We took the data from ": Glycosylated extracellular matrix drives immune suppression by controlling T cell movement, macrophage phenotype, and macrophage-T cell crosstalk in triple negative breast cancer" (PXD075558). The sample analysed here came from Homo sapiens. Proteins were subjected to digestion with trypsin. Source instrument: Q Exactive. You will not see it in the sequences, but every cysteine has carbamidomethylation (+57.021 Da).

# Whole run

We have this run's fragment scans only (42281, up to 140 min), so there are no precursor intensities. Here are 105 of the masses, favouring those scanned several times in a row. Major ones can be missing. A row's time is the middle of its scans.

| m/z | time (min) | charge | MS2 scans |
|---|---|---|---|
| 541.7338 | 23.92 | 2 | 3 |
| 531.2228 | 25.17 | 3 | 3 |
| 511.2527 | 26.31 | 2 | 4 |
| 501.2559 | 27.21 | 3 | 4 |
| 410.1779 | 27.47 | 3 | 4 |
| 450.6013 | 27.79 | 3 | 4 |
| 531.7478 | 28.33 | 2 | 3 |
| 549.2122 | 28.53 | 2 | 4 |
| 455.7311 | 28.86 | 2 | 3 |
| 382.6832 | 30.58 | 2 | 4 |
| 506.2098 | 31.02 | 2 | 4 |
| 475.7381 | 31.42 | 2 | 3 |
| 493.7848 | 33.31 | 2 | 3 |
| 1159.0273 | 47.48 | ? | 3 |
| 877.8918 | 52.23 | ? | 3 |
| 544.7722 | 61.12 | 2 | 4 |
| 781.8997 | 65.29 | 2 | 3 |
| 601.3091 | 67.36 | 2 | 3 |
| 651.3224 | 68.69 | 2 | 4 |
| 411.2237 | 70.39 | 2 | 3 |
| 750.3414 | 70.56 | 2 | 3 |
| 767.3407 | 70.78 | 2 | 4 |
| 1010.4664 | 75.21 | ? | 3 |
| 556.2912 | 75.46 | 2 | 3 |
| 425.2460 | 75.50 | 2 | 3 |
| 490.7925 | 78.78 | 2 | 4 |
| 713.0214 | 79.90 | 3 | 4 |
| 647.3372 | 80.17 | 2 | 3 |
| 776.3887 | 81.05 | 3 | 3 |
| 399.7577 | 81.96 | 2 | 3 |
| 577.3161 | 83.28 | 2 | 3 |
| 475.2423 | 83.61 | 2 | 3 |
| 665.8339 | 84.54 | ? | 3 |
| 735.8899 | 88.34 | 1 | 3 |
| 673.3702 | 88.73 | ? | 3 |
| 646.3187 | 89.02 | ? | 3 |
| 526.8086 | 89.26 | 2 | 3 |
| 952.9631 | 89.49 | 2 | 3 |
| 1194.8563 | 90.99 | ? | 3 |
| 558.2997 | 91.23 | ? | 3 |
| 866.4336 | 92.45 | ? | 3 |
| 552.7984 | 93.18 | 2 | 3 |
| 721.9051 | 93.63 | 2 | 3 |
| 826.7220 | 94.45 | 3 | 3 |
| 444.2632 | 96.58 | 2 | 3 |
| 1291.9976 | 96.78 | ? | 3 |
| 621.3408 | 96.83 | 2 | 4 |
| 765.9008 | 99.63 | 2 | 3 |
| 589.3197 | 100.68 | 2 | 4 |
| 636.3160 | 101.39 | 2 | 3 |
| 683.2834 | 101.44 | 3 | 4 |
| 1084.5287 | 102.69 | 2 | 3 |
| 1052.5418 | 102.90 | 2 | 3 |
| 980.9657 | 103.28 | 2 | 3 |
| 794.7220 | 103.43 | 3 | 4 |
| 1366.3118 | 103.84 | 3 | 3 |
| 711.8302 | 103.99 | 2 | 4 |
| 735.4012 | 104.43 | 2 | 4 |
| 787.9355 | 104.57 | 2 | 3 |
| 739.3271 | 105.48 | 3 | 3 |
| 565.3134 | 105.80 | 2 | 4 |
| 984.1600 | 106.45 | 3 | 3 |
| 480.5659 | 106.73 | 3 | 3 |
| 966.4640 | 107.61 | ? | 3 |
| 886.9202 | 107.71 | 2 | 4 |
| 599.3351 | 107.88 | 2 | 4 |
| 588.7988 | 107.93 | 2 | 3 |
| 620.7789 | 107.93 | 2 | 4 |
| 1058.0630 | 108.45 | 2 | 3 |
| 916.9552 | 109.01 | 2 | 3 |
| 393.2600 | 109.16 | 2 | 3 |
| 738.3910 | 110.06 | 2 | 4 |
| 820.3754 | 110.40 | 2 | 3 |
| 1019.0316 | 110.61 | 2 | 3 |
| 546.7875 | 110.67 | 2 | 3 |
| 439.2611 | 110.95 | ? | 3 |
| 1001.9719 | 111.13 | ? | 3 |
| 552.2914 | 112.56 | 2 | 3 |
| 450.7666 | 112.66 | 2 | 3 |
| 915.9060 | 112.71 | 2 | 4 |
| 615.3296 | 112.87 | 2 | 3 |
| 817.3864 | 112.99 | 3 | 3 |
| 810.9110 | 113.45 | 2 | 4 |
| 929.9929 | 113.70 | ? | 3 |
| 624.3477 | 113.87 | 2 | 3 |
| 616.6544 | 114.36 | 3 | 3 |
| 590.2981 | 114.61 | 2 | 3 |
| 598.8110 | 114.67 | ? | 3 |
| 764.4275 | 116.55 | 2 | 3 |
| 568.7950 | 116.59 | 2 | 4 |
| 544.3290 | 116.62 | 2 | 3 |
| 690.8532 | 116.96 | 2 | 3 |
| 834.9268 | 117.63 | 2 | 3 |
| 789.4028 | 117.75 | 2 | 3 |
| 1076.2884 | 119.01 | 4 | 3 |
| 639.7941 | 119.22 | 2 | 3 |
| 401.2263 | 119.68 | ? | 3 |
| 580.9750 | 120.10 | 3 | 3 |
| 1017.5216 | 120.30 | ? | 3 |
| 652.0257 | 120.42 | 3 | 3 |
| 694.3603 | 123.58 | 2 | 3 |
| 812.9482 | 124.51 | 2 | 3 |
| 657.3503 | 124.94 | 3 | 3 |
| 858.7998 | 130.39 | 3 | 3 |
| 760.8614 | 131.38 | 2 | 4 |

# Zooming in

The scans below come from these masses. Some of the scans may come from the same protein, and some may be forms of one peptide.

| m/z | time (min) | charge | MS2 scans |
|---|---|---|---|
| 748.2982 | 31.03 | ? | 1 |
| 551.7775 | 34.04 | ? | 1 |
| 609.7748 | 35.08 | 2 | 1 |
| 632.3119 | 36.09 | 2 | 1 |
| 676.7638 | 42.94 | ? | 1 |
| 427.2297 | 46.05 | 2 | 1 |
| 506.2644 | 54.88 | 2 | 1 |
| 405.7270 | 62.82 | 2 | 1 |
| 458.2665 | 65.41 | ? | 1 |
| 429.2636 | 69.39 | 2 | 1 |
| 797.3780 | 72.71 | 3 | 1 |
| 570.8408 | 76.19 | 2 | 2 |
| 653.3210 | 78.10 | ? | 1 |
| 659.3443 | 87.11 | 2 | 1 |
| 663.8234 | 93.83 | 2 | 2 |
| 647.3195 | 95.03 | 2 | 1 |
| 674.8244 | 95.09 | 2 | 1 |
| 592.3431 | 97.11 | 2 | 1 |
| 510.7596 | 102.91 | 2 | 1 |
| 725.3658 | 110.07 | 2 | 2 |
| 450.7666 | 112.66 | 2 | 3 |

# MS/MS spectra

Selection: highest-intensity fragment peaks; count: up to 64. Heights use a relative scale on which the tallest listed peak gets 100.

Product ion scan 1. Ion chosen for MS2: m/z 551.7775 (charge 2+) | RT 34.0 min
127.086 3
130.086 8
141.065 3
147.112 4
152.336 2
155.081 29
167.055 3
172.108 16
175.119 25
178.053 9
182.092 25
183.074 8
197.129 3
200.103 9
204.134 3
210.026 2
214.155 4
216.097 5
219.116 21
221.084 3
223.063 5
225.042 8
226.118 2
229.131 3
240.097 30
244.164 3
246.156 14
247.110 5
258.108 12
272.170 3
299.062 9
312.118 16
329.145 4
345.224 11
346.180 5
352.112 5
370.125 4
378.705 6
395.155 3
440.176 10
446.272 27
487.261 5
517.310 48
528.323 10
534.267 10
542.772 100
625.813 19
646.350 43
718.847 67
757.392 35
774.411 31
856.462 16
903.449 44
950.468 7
Ranking:
#1 QAEQEATVAR 0.99
From: Rootletin (CROCC, Q5TZA2)
Marked peaks:
172.108 → a2+
175.119 → y1+
182.092 → b2-H2O+
183.074 → b2-NH3+
200.103 → b2+
229.131 → y2-NH3+
240.097 → int. EQ-H2O
246.156 → y2+
258.108 → int. EQ
312.118 → b3-NH3+
329.145 → b3+
345.224 → y3+
378.705 → y7-H2O++
440.176 → b4-NH3+
446.272 → y4+
517.310 → y5+
542.772 → prec-H2O++
646.350 → y6+
774.411 → y7+
903.449 → y8+

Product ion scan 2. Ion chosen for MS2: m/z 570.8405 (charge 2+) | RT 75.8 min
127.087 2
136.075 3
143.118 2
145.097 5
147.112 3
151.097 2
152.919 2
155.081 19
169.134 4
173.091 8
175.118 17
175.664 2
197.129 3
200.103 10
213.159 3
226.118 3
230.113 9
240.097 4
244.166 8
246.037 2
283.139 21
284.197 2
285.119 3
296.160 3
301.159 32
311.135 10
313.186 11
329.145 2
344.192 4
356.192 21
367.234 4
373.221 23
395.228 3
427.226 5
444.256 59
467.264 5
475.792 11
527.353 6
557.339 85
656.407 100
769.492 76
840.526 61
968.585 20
Ranking:
#1 ATQALVLAPTR 0.99
From: Eukaryotic initiation factor 4A-I (EIF4A1, P60842)
Marked peaks:
145.097 → a2+
155.081 → b2-H2O+
173.091 → b2+
175.118 → y1+
200.103 → int. QA
213.159 → int. LV
230.113 → int. TQ
283.139 → b3-H2O+
284.197 → int. ALV
313.186 → int. QAL
356.192 → y3-NH3+
373.221 → y3+
427.226 → y4-NH3+
444.256 → y4+
467.264 → b5-H2O+
475.792 → y9-H2O++
557.339 → y5+
656.407 → y6+
769.492 → y7+
840.526 → y8+
968.585 → y9+

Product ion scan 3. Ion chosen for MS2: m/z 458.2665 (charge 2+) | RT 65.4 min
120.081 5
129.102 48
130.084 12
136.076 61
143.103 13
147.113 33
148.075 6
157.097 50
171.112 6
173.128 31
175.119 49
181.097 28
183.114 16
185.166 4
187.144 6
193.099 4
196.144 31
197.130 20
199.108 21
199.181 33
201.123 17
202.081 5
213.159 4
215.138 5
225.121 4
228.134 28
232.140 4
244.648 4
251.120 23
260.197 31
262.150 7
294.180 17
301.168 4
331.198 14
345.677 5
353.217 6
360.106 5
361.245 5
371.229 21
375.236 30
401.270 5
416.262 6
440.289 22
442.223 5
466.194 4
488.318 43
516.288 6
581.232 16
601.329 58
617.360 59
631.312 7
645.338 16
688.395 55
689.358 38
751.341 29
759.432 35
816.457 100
Ranking:
#1 VGAAEIISR 0.99
From: Splicing factor 3B subunit 1 (SF3B1, O75533)
Marked peaks:
129.102 → a2+
157.097 → b2+
173.128 → int. IS-CO
175.119 → y1+
183.114 → int. IS-H2O
201.123 → int. IS
228.134 → b3+
262.150 → y2+
375.236 → y3+
488.318 → y4+
617.360 → y5+
688.395 → y6+
759.432 → y7+
816.457 → y8+

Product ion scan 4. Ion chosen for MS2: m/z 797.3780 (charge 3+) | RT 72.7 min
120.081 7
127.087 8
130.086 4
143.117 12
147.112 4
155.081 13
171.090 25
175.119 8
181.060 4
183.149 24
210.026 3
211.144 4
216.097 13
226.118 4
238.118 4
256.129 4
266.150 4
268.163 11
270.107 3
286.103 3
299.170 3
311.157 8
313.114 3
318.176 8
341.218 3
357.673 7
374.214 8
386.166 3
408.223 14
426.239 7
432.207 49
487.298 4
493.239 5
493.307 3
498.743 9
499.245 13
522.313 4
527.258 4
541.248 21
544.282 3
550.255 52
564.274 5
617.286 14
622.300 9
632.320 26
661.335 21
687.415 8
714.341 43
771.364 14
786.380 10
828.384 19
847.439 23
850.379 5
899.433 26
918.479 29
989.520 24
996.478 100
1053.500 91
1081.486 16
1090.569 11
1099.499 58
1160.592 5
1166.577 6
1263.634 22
Ranking:
#1 ADIMFLVDSSGSIGPENFSKM[Oxidation]K via the M+1 peak 0.30
#2 none of these 0.70
From: Collagen alpha-6(VI) chain (COL6A6, A6NMZ7), if the peptide is right
Marked peaks:
120.081 → immonium F
130.086 → y1-NH3+
147.112 → y1+
268.163 → int. IGP
498.743 → y8++
499.245 → y8++ M+1
527.258 → y9++
899.433 → y7+
996.478 → y8+
1053.500 → y9+
1166.577 → y10+

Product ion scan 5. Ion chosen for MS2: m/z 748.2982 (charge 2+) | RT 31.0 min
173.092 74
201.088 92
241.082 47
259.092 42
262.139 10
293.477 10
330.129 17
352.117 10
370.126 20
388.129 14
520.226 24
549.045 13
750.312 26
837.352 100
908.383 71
Ranking:
#1 AEEEEASTEEEDK 0.99
From: Protein scribble homolog (SCRIB, Q14160)
Marked peaks:
173.092 → a2+
201.088 → b2+
241.082 → int. EE-H2O
259.092 → int. EE
262.139 → y2+
330.129 → b3+
520.226 → y4+
750.312 → y6+
837.352 → y7+
908.383 → y8+

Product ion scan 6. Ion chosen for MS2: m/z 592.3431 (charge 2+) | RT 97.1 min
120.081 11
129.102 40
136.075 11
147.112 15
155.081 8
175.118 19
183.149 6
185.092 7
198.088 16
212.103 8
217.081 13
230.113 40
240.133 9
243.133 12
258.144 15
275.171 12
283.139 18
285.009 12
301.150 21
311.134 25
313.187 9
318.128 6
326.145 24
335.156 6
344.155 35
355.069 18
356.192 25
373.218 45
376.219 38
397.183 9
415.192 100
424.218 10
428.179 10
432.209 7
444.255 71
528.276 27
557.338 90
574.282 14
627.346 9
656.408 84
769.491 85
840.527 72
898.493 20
Against scan 2, this peptide measures about 43.01 Da heavier. Shared peaks include that scan's y1+, y3+, y4+, y5+, y6+, y7+ and y8+.
Ranking:
#1 [Carbamyl]-ATQALVLAPTR 0.85
#2 none of these 0.15
From: Eukaryotic initiation factor 4A-I (EIF4A1, P60842)
Marked peaks:
175.118 → y1+
198.088 → b2-H2O+
212.103 → int. TQ-H2O
230.113 → int. TQ
283.139 → int. TQA-H2O
301.150 → int. TQA
313.187 → int. QAL
326.145 → b3-H2O+
344.155 → b3+
356.192 → y3-NH3+
373.218 → y3+
397.183 → b4-H2O+
415.192 → b4+
444.255 → y4+
528.276 → b5+
557.338 → y5+
627.346 → b6+
656.408 → y6+
769.491 → y7+
840.527 → y8+

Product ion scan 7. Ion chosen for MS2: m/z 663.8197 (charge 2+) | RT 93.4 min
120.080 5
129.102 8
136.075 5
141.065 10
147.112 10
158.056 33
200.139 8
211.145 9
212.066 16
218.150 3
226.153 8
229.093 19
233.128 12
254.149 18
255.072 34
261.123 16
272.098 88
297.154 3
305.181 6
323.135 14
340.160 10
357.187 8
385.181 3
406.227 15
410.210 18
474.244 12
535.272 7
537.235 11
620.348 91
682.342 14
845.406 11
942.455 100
Ranking:
#1 [Carbamyl]-NNIPYFETSAK 0.85
#2 none of these 0.15
From: Ras-related protein Rab-7a (RAB7A, P51149)
Marked peaks:
120.080 → immonium F
129.102 → y1-H2O+
136.075 → immonium Y
147.112 → y1+
158.056 → b1+
200.139 → y2-H2O+
211.145 → int. IP
218.150 → y2+
233.128 → int. PY-CO
255.072 → b2-NH3+
261.123 → int. PY
272.098 → b2+
305.181 → y3+
357.187 → a3+
385.181 → b3+
406.227 → y4+
535.272 → y5+
537.235 → int. PYFE
682.342 → y6+
845.406 → y7+
942.455 → y8+

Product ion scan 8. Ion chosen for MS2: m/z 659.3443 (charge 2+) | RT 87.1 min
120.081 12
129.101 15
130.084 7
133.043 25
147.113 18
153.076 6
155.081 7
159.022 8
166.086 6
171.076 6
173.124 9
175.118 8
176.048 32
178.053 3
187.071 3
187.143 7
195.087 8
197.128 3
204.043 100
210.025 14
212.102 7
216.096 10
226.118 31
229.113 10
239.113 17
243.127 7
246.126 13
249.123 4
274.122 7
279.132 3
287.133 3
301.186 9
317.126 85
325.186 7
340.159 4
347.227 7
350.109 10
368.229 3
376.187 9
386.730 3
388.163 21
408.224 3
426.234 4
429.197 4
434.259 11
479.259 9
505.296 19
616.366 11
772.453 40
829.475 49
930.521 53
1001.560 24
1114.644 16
Ranking:
#1 [Carbamyl]-CLATGPGIASTVK 0.90
From: Filamin-B (FLNB, O75369)
Marked peaks:
129.101 → y1-H2O+
130.084 → y1-NH3+
133.043 → immonium C(cam)
147.113 → y1+
155.081 → int. GP
176.048 → a1+
204.043 → b1+
212.102 → int. GPG
317.126 → b2+
325.186 → int. GPGI
347.227 → y3+
386.730 → y8++
388.163 → b3+
426.234 → int. PGIAS
434.259 → y4+
505.296 → y5+
772.453 → y8+
829.475 → y9+
930.521 → y10+
1001.560 → y11+
1114.644 → y12+

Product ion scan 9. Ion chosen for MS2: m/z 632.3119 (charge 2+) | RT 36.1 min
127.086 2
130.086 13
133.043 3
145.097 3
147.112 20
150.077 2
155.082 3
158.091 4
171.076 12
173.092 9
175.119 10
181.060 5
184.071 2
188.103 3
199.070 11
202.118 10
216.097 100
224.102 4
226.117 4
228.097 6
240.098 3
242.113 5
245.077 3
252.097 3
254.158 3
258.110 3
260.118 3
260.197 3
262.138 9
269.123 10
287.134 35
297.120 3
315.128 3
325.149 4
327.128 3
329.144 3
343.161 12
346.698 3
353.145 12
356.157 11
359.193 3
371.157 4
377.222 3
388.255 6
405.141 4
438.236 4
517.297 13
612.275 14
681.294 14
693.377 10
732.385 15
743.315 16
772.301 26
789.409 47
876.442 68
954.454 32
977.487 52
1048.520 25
Ranking:
#1 TNATSGGSAEQIK 0.99
From: Importin subunit alpha-5 (KPNA1, P52294)
Marked peaks:
130.086 → y1-NH3+
145.097 → int. AT-CO
147.112 → y1+
155.082 → int. AT-H2O
173.092 → int. AT
188.103 → a2+
199.070 → b2-NH3+
216.097 → b2+
240.098 → int. EQ-H2O
258.110 → int. EQ
260.197 → y2+
269.123 → b3-H2O+
287.134 → b3+
329.144 → int. AEQ
371.157 → b4-NH3+
388.255 → y3+
517.297 → y4+
732.385 → y7+
789.409 → y8+
876.442 → y9+
977.487 → y10+
1048.520 → y11+

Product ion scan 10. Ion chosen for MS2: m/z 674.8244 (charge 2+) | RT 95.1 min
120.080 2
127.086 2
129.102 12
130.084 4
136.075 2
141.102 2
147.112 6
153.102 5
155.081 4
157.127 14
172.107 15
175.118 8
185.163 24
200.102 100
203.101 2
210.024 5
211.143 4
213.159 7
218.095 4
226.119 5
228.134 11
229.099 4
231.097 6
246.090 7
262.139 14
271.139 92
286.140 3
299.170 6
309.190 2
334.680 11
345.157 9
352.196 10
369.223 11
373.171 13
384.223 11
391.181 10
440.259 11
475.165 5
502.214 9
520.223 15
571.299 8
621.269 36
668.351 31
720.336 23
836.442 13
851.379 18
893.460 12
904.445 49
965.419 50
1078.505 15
Ranking:
#1 [Carbamyl]-GVAINMVTEEDK 0.85
#2 none of these 0.15
From: Eukaryotic initiation factor 4A-I (EIF4A1, P60842)
Marked peaks:
129.102 → y1-H2O+
130.084 → y1-NH3+
147.112 → y1+
172.107 → a2+
200.102 → b2+
203.101 → int. TE-CO
218.095 → int. NM-CO
228.134 → int. IN
231.097 → int. TE
246.090 → int. NM
262.139 → y2+
271.139 → b3+
299.170 → int. AIN
345.157 → int. NMV
373.171 → y3-H2O+
384.223 → b4+
391.181 → y3+
475.165 → int. TEED
502.214 → y4-H2O+
520.223 → y4+
621.269 → y5+
720.336 → y6+
851.379 → y7+
965.419 → y8+
1078.505 → y9+

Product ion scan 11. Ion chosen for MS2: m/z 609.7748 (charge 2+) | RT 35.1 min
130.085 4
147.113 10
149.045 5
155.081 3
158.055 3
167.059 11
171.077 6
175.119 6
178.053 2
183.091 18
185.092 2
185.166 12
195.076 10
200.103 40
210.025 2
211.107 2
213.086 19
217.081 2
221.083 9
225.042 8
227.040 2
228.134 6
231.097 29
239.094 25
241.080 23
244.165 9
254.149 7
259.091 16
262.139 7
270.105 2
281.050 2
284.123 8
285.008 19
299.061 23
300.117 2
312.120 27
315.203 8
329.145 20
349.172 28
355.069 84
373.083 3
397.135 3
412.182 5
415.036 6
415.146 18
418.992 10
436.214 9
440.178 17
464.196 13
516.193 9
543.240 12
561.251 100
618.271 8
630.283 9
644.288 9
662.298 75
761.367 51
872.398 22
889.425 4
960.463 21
Ranking:
#1 EEAQVTPDSDK 0.99
From: Filamin-B (FLNB, O75369)
Marked peaks:
130.085 → y1-NH3+
147.113 → y1+
185.092 → int. PD-CO
200.103 → int. AQ
213.086 → int. PD
228.134 → int. QV
231.097 → a2+
241.080 → b2-H2O+
259.091 → b2+
262.139 → y2+
300.117 → int. PDS
312.120 → b3-H2O+
329.145 → int. EAQ
349.172 → y3+
415.146 → int. PDSD
436.214 → y8-H2O++
440.178 → b4-H2O+
464.196 → y4+
543.240 → y5-H2O+
561.251 → y5+
644.288 → y6-H2O+
662.298 → y6+
761.367 → y7+
872.398 → y8-NH3+
889.425 → y8+
960.463 → y9+

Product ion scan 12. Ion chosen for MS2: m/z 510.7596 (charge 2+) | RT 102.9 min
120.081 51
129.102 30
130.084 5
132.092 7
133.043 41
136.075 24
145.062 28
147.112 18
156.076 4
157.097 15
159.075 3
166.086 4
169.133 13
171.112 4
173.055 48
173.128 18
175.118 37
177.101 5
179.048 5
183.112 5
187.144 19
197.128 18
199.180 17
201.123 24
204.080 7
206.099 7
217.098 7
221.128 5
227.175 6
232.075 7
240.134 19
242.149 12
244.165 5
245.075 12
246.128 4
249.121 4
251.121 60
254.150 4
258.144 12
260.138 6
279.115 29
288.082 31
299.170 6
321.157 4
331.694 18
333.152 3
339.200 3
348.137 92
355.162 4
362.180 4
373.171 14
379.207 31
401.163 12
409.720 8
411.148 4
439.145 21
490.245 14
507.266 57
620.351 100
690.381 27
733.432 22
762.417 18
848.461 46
Ranking:
#1 [Carbamyl]-EDIIQGFR 0.90
From: X-ray repair cross-complementing protein 5 (XRCC5, P13010)
Marked peaks:
120.081 → immonium F
145.062 → a1+
173.055 → b1+
175.118 → y1+
199.180 → int. II-CO
227.175 → int. II
242.149 → int. IQ
288.082 → b2+
299.170 → int. IQG
333.152 → int. QGF
362.180 → y3-NH3+
373.171 → a3+
379.207 → y3+
401.163 → b3+
490.245 → y4-NH3+
507.266 → y4+
620.351 → y5+
733.432 → y6+
848.461 → y7+

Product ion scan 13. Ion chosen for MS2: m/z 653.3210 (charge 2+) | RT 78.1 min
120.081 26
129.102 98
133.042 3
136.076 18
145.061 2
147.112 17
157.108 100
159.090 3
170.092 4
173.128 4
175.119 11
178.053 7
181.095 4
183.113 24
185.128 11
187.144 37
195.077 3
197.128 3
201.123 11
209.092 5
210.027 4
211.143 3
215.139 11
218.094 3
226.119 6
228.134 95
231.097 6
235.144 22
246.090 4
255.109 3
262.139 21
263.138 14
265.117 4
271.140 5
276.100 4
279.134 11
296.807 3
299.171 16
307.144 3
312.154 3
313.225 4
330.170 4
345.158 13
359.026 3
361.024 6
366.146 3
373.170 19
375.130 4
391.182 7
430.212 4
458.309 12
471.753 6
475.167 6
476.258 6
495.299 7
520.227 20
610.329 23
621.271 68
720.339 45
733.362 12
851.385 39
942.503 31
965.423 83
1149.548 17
Compared with scan 10, this peptide measures about 43.01 Da lighter. Shared peaks include scan 10's y1+, y2+, y3+, y4+, y5+, y6+, y7+ and y8+. Moved by the same mass: scan 10's b3+ to 228.134.
Ranking:
#1 GVAINMVTEEDK 0.99
From: Eukaryotic initiation factor 4A-I (EIF4A1, P60842)
Marked peaks:
129.102 → a2+
147.112 → y1+
173.128 → int. VT-CO
183.113 → int. VT-H2O
185.128 → int. AI
201.123 → int. VT
218.094 → int. NM-CO
228.134 → b3+
231.097 → int. TE
246.090 → int. NM
262.139 → y2+
299.171 → int. AIN
345.158 → int. NMV
373.170 → y3-H2O+
391.182 → y3+
430.212 → int. AINM
475.167 → int. TEED
520.227 → y4+
621.271 → y5+
720.339 → y6+
851.385 → y7+
965.423 → y8+
1149.548 → y10+

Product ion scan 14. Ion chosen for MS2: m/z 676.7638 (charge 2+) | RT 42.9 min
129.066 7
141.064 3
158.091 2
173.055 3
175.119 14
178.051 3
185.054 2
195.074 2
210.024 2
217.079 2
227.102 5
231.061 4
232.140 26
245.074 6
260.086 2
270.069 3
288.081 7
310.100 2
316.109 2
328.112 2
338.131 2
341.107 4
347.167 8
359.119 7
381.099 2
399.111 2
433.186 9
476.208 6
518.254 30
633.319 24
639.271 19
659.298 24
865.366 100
Ranking:
#1 AGDDEPEYEDGR 0.99
From: DNA (cytosine-5)-methyltransferase 3A (DNMT3A, Q9Y6K1)
Marked peaks:
129.066 → b2+
158.091 → y1-NH3+
173.055 → int. GD
175.119 → y1+
217.079 → int. DE-CO
227.102 → int. EP
231.061 → int. DD
232.140 → y2+
245.074 → int. DE
288.081 → int. GDD
341.107 → b4-H2O+
347.167 → y3+
359.119 → b4+
433.186 → y7++
476.208 → y4+
639.271 → y5+
865.366 → y7+

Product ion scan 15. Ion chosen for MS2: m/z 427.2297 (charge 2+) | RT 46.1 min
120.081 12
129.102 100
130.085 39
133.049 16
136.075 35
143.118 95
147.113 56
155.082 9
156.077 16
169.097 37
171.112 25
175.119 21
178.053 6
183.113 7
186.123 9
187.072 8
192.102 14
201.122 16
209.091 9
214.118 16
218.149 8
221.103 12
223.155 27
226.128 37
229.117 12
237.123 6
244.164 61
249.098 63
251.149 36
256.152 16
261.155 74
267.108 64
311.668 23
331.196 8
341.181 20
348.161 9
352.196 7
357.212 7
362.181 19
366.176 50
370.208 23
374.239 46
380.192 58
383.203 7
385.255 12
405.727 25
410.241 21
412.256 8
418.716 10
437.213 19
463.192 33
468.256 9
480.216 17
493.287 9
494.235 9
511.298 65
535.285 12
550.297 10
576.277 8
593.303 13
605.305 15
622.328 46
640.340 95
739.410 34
Ranking:
#1 [Carbamyl]-AVEHINK 0.85
#2 none of these 0.15
From: Alpha-enolase (ENO1, P06733)
Marked peaks:
129.102 → y1-H2O+
130.085 → y1-NH3+
147.113 → y1+
186.123 → a2+
214.118 → b2+
256.152 → y4++
261.155 → y2+
311.668 → y5-H2O++
357.212 → y3-NH3+
362.181 → int. EHI-H2O
366.176 → int. VEH
370.208 → y6++
374.239 → y3+
380.192 → int. EHI
418.716 → prec-NH3++
480.216 → b4+
493.287 → y4-H2O+
494.235 → int. EHIN
511.298 → y4+
593.303 → b5+
622.328 → y5-H2O+
640.340 → y5+
739.410 → y6+

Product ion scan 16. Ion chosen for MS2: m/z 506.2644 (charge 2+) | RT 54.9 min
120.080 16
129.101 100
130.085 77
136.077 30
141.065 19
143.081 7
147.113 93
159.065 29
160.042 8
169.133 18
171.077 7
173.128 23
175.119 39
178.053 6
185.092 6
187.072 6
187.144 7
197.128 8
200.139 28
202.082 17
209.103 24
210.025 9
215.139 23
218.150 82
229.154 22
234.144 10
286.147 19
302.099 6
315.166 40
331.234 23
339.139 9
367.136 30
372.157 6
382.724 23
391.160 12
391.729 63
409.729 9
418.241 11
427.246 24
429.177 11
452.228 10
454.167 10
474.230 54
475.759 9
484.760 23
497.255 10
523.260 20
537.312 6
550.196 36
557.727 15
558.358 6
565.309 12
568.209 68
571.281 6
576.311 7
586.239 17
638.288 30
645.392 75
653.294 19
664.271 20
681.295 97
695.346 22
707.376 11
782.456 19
Ranking:
#1 [Carbamyl]-DAHSNLLAK 0.90
From: Protein NipSnap homolog 2 (NIPSNAP2, O75323)
Marked peaks:
129.101 → y1-H2O+
130.085 → y1-NH3+
147.113 → y1+
200.139 → y2-H2O+
202.082 → a2+
209.103 → int. AH
218.150 → y2+
315.166 → int. SNL
331.234 → y3+
339.139 → a3+
367.136 → b3+
382.724 → y7-H2O++
391.729 → y7++
418.241 → y8-H2O++
427.246 → y8++
452.228 → int. HSNL
454.167 → b4+
497.255 → prec-H2O++
550.196 → b5-H2O+
558.358 → y5+
568.209 → b5+
645.392 → y6+
653.294 → a6+
664.271 → b6-NH3+
681.295 → b6+
782.456 → y7+

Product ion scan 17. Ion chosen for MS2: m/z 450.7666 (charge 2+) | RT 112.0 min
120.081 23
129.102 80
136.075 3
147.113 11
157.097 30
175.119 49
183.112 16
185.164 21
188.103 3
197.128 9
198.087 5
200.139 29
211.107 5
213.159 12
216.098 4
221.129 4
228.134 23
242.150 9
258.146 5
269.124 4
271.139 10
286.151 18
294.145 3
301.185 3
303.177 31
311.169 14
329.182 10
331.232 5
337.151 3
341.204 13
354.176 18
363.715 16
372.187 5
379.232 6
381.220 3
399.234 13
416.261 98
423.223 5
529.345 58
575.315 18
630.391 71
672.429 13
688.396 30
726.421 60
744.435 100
Ranking:
#1 [Carbamyl]-LNTLLQR 0.90
From: Heterogeneous nuclear ribonucleoprotein U (HNRNPU, Q00839) (or a close relative)
Marked peaks:
129.102 → a1+
157.097 → b1+
175.119 → y1+
188.103 → int. NT-CO
198.087 → int. NT-H2O
216.098 → int. NT
242.150 → int. LQ
271.139 → b2+
286.151 → y2-NH3+
303.177 → y2+
311.169 → int. NTL-H2O
329.182 → int. NTL
354.176 → b3-H2O+
363.715 → y6-H2O++
372.187 → b3+
399.234 → y3-NH3+
416.261 → y3+
529.345 → y4+
630.391 → y5+
744.435 → y6+

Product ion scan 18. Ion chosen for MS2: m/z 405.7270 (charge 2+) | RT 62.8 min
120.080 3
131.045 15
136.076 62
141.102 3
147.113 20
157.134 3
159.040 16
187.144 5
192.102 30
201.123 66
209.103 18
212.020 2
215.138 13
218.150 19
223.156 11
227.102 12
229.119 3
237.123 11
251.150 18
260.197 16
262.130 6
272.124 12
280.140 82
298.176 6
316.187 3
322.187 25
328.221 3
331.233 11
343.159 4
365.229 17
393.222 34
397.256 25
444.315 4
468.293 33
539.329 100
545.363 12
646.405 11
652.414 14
Ranking:
#1 [Carbamyl]-DIAAHIK 0.85
#2 none of these 0.15
From: Dynein light chain 1, cytoplasmic (DYNLL1, P63167)
Marked peaks:
131.045 → a1+
147.113 → y1+
159.040 → b1+
260.197 → y2+
272.124 → b2+
280.140 → int. AAH
322.187 → int. AHI
343.159 → b3+
393.222 → int. IAAH
397.256 → y3+
468.293 → y4+
539.329 → y5+
652.414 → y6+

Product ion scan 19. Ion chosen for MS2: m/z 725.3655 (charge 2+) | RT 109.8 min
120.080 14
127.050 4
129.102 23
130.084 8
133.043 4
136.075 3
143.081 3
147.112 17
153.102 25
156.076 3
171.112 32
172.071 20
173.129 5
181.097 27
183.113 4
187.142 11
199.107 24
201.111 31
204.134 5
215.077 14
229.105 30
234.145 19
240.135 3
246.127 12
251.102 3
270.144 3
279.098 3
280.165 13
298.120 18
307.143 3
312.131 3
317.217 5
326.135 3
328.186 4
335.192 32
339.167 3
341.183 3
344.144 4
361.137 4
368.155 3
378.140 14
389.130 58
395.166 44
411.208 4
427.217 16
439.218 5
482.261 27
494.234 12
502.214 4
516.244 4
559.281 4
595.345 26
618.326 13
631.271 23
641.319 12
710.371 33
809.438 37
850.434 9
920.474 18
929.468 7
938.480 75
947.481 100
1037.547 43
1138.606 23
Ranking:
#1 [Carbamyl]-GNPTVEVDLFTSK 0.90
From: Alpha-enolase (ENO1, P06733)
Marked peaks:
120.080 → immonium F
129.102 → y1-H2O+
130.084 → y1-NH3+
147.112 → y1+
171.112 → int. PT-CO
181.097 → int. PT-H2O
199.107 → int. PT
215.077 → b2+
234.145 → y2+
312.131 → b3+
326.135 → int. EVD-H2O
328.186 → int. VEV
335.192 → y3+
344.144 → int. EVD
395.166 → b4-H2O+
427.217 → int. PTVE
482.261 → y4+
494.234 → b5-H2O+
595.345 → y5+
618.326 → y11++
710.371 → y6+
809.438 → y7+
920.474 → y8-H2O+
938.480 → y8+
1037.547 → y9+
1138.606 → y10+

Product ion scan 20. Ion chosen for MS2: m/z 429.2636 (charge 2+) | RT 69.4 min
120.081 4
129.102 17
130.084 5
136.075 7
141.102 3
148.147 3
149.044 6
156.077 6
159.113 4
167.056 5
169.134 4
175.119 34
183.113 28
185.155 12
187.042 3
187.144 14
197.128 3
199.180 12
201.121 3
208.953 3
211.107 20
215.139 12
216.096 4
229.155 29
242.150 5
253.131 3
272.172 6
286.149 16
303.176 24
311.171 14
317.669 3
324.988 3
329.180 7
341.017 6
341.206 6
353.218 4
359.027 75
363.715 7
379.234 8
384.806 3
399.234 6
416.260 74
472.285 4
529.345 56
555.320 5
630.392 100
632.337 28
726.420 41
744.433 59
Against scan 17, the neutral mass is about 43.01 Da lighter. Recurring here: scan 17's y1+, y2+, y3+, y4+, y5+ and y6+. Moved by the same mass: that scan's b3+ to 329.180.
Ranking:
#1 LNTLLQR 0.90
#2 LNTLIQR 0.10
From: Heterogeneous nuclear ribonucleoprotein U (HNRNPU, Q00839) (or a close relative)
Marked peaks, taking the likeliest candidate:
175.119 → y1+
187.144 → int. TL-CO
197.128 → int. TL-H2O
211.107 → b2-NH3+
215.139 → int. TL
216.096 → int. NT
242.150 → int. LQ
286.149 → y2-NH3+
303.176 → y2+
311.171 → b3-H2O+
329.180 → b3+
363.715 → y6-H2O++
399.234 → y3-NH3+
416.260 → y3+
529.345 → y4+
630.392 → y5+
726.420 → y6-H2O+
744.433 → y6+

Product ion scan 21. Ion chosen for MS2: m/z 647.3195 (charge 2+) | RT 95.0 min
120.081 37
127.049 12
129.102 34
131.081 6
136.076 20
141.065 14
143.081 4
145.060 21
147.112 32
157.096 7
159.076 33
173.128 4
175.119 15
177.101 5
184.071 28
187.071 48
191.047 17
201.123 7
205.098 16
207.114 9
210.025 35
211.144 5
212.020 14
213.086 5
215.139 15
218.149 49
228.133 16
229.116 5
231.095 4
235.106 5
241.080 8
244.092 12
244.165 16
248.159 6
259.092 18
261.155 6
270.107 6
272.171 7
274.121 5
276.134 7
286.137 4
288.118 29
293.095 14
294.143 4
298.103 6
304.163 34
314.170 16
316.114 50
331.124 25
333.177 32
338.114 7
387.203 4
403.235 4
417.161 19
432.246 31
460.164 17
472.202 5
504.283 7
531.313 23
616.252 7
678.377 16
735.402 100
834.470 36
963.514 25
Ranking:
#1 [Carbamyl]-TGEEVGFVVDAK 0.90
From: Filamin-B (FLNB, O75369)
Marked peaks:
120.081 → immonium F
129.102 → y1-H2O+
145.060 → b1+
147.112 → y1+
157.096 → int. VG
159.076 → int. GE-CO
177.101 → int. GF-CO
184.071 → b2-H2O+
187.071 → int. GE
201.123 → y2-NH3+
205.098 → int. GF
218.149 → y2+
229.116 → int. EV
231.095 → int. EE-CO
241.080 → int. EE-H2O
259.092 → int. EE
286.137 → int. EVG
298.103 → int. GEE-H2O
304.163 → int. VGF
314.170 → int. VVD
316.114 → int. GEE
331.124 → b3+
333.177 → y3+
403.235 → int. VGFV
432.246 → y4+
460.164 → b4+
531.313 → y5+
616.252 → b6+
678.377 → y6+
735.402 → y7+
834.470 → y8+
963.514 → y9+

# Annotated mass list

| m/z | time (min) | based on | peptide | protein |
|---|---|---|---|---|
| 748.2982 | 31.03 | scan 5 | AEEEEASTEEEDK | SCRIB |
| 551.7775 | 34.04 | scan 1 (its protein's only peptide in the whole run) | QAEQEATVAR | CROCC (rests on one peptide) |
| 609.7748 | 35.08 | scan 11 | EEAQVTPDSDK | FLNB |
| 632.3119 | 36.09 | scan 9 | TNATSGGSAEQIK | KPNA1 |
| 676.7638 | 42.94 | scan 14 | AGDDEPEYEDGR | DNMT3A |
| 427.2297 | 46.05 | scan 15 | [Carbamyl]-AVEHINK | ENO1 |
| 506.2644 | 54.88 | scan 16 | [Carbamyl]-DAHSNLLAK | NIPSNAP2 |
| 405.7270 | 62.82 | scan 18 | [Carbamyl]-DIAAHIK | DYNLL1 |
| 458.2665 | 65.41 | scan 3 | VGAAEIISR | SF3B1 |
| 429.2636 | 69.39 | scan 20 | LNTLLQR | HNRNPU (or a close relative) |
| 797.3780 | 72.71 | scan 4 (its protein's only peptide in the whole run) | ADIMFLVDSSGSIGPENFSKM[Oxidation]K via the M+1 peak (only a guess) | COL6A6, if the peptide is right (rests on one peptide) |
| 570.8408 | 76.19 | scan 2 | ATQALVLAPTR | EIF4A1 |
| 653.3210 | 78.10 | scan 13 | GVAINMVTEEDK | EIF4A1 |
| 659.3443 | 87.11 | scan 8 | [Carbamyl]-CLATGPGIASTVK | FLNB |
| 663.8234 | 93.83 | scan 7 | [Carbamyl]-NNIPYFETSAK | RAB7A |
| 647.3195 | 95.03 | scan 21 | [Carbamyl]-TGEEVGFVVDAK | FLNB |
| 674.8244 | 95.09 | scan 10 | [Carbamyl]-GVAINMVTEEDK | EIF4A1 |
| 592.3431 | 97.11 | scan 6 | [Carbamyl]-ATQALVLAPTR | EIF4A1 |
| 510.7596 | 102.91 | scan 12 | [Carbamyl]-EDIIQGFR | XRCC5 |
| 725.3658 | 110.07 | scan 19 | [Carbamyl]-GNPTVEVDLFTSK | ENO1 |
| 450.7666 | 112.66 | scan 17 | [Carbamyl]-LNTLLQR | HNRNPU (or a close relative) |

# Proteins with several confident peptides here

- Scans 2, 6, 10 and 13: 2 peptides of Eukaryotic initiation factor 4A-I (EIF4A1, P60842). These scans cover residues 100-110 and 370-381 of its 406 residues.
- Scans 8, 11 and 21: 3 peptides of Filamin-B (FLNB, O75369). These scans cover residues 301-311 and 1617-1641 of its 2602 residues.
- Scans 15 and 19: 2 peptides of Alpha-enolase (ENO1, P06733). These scans cover residues 16-28 and 65-71 of its 434 residues.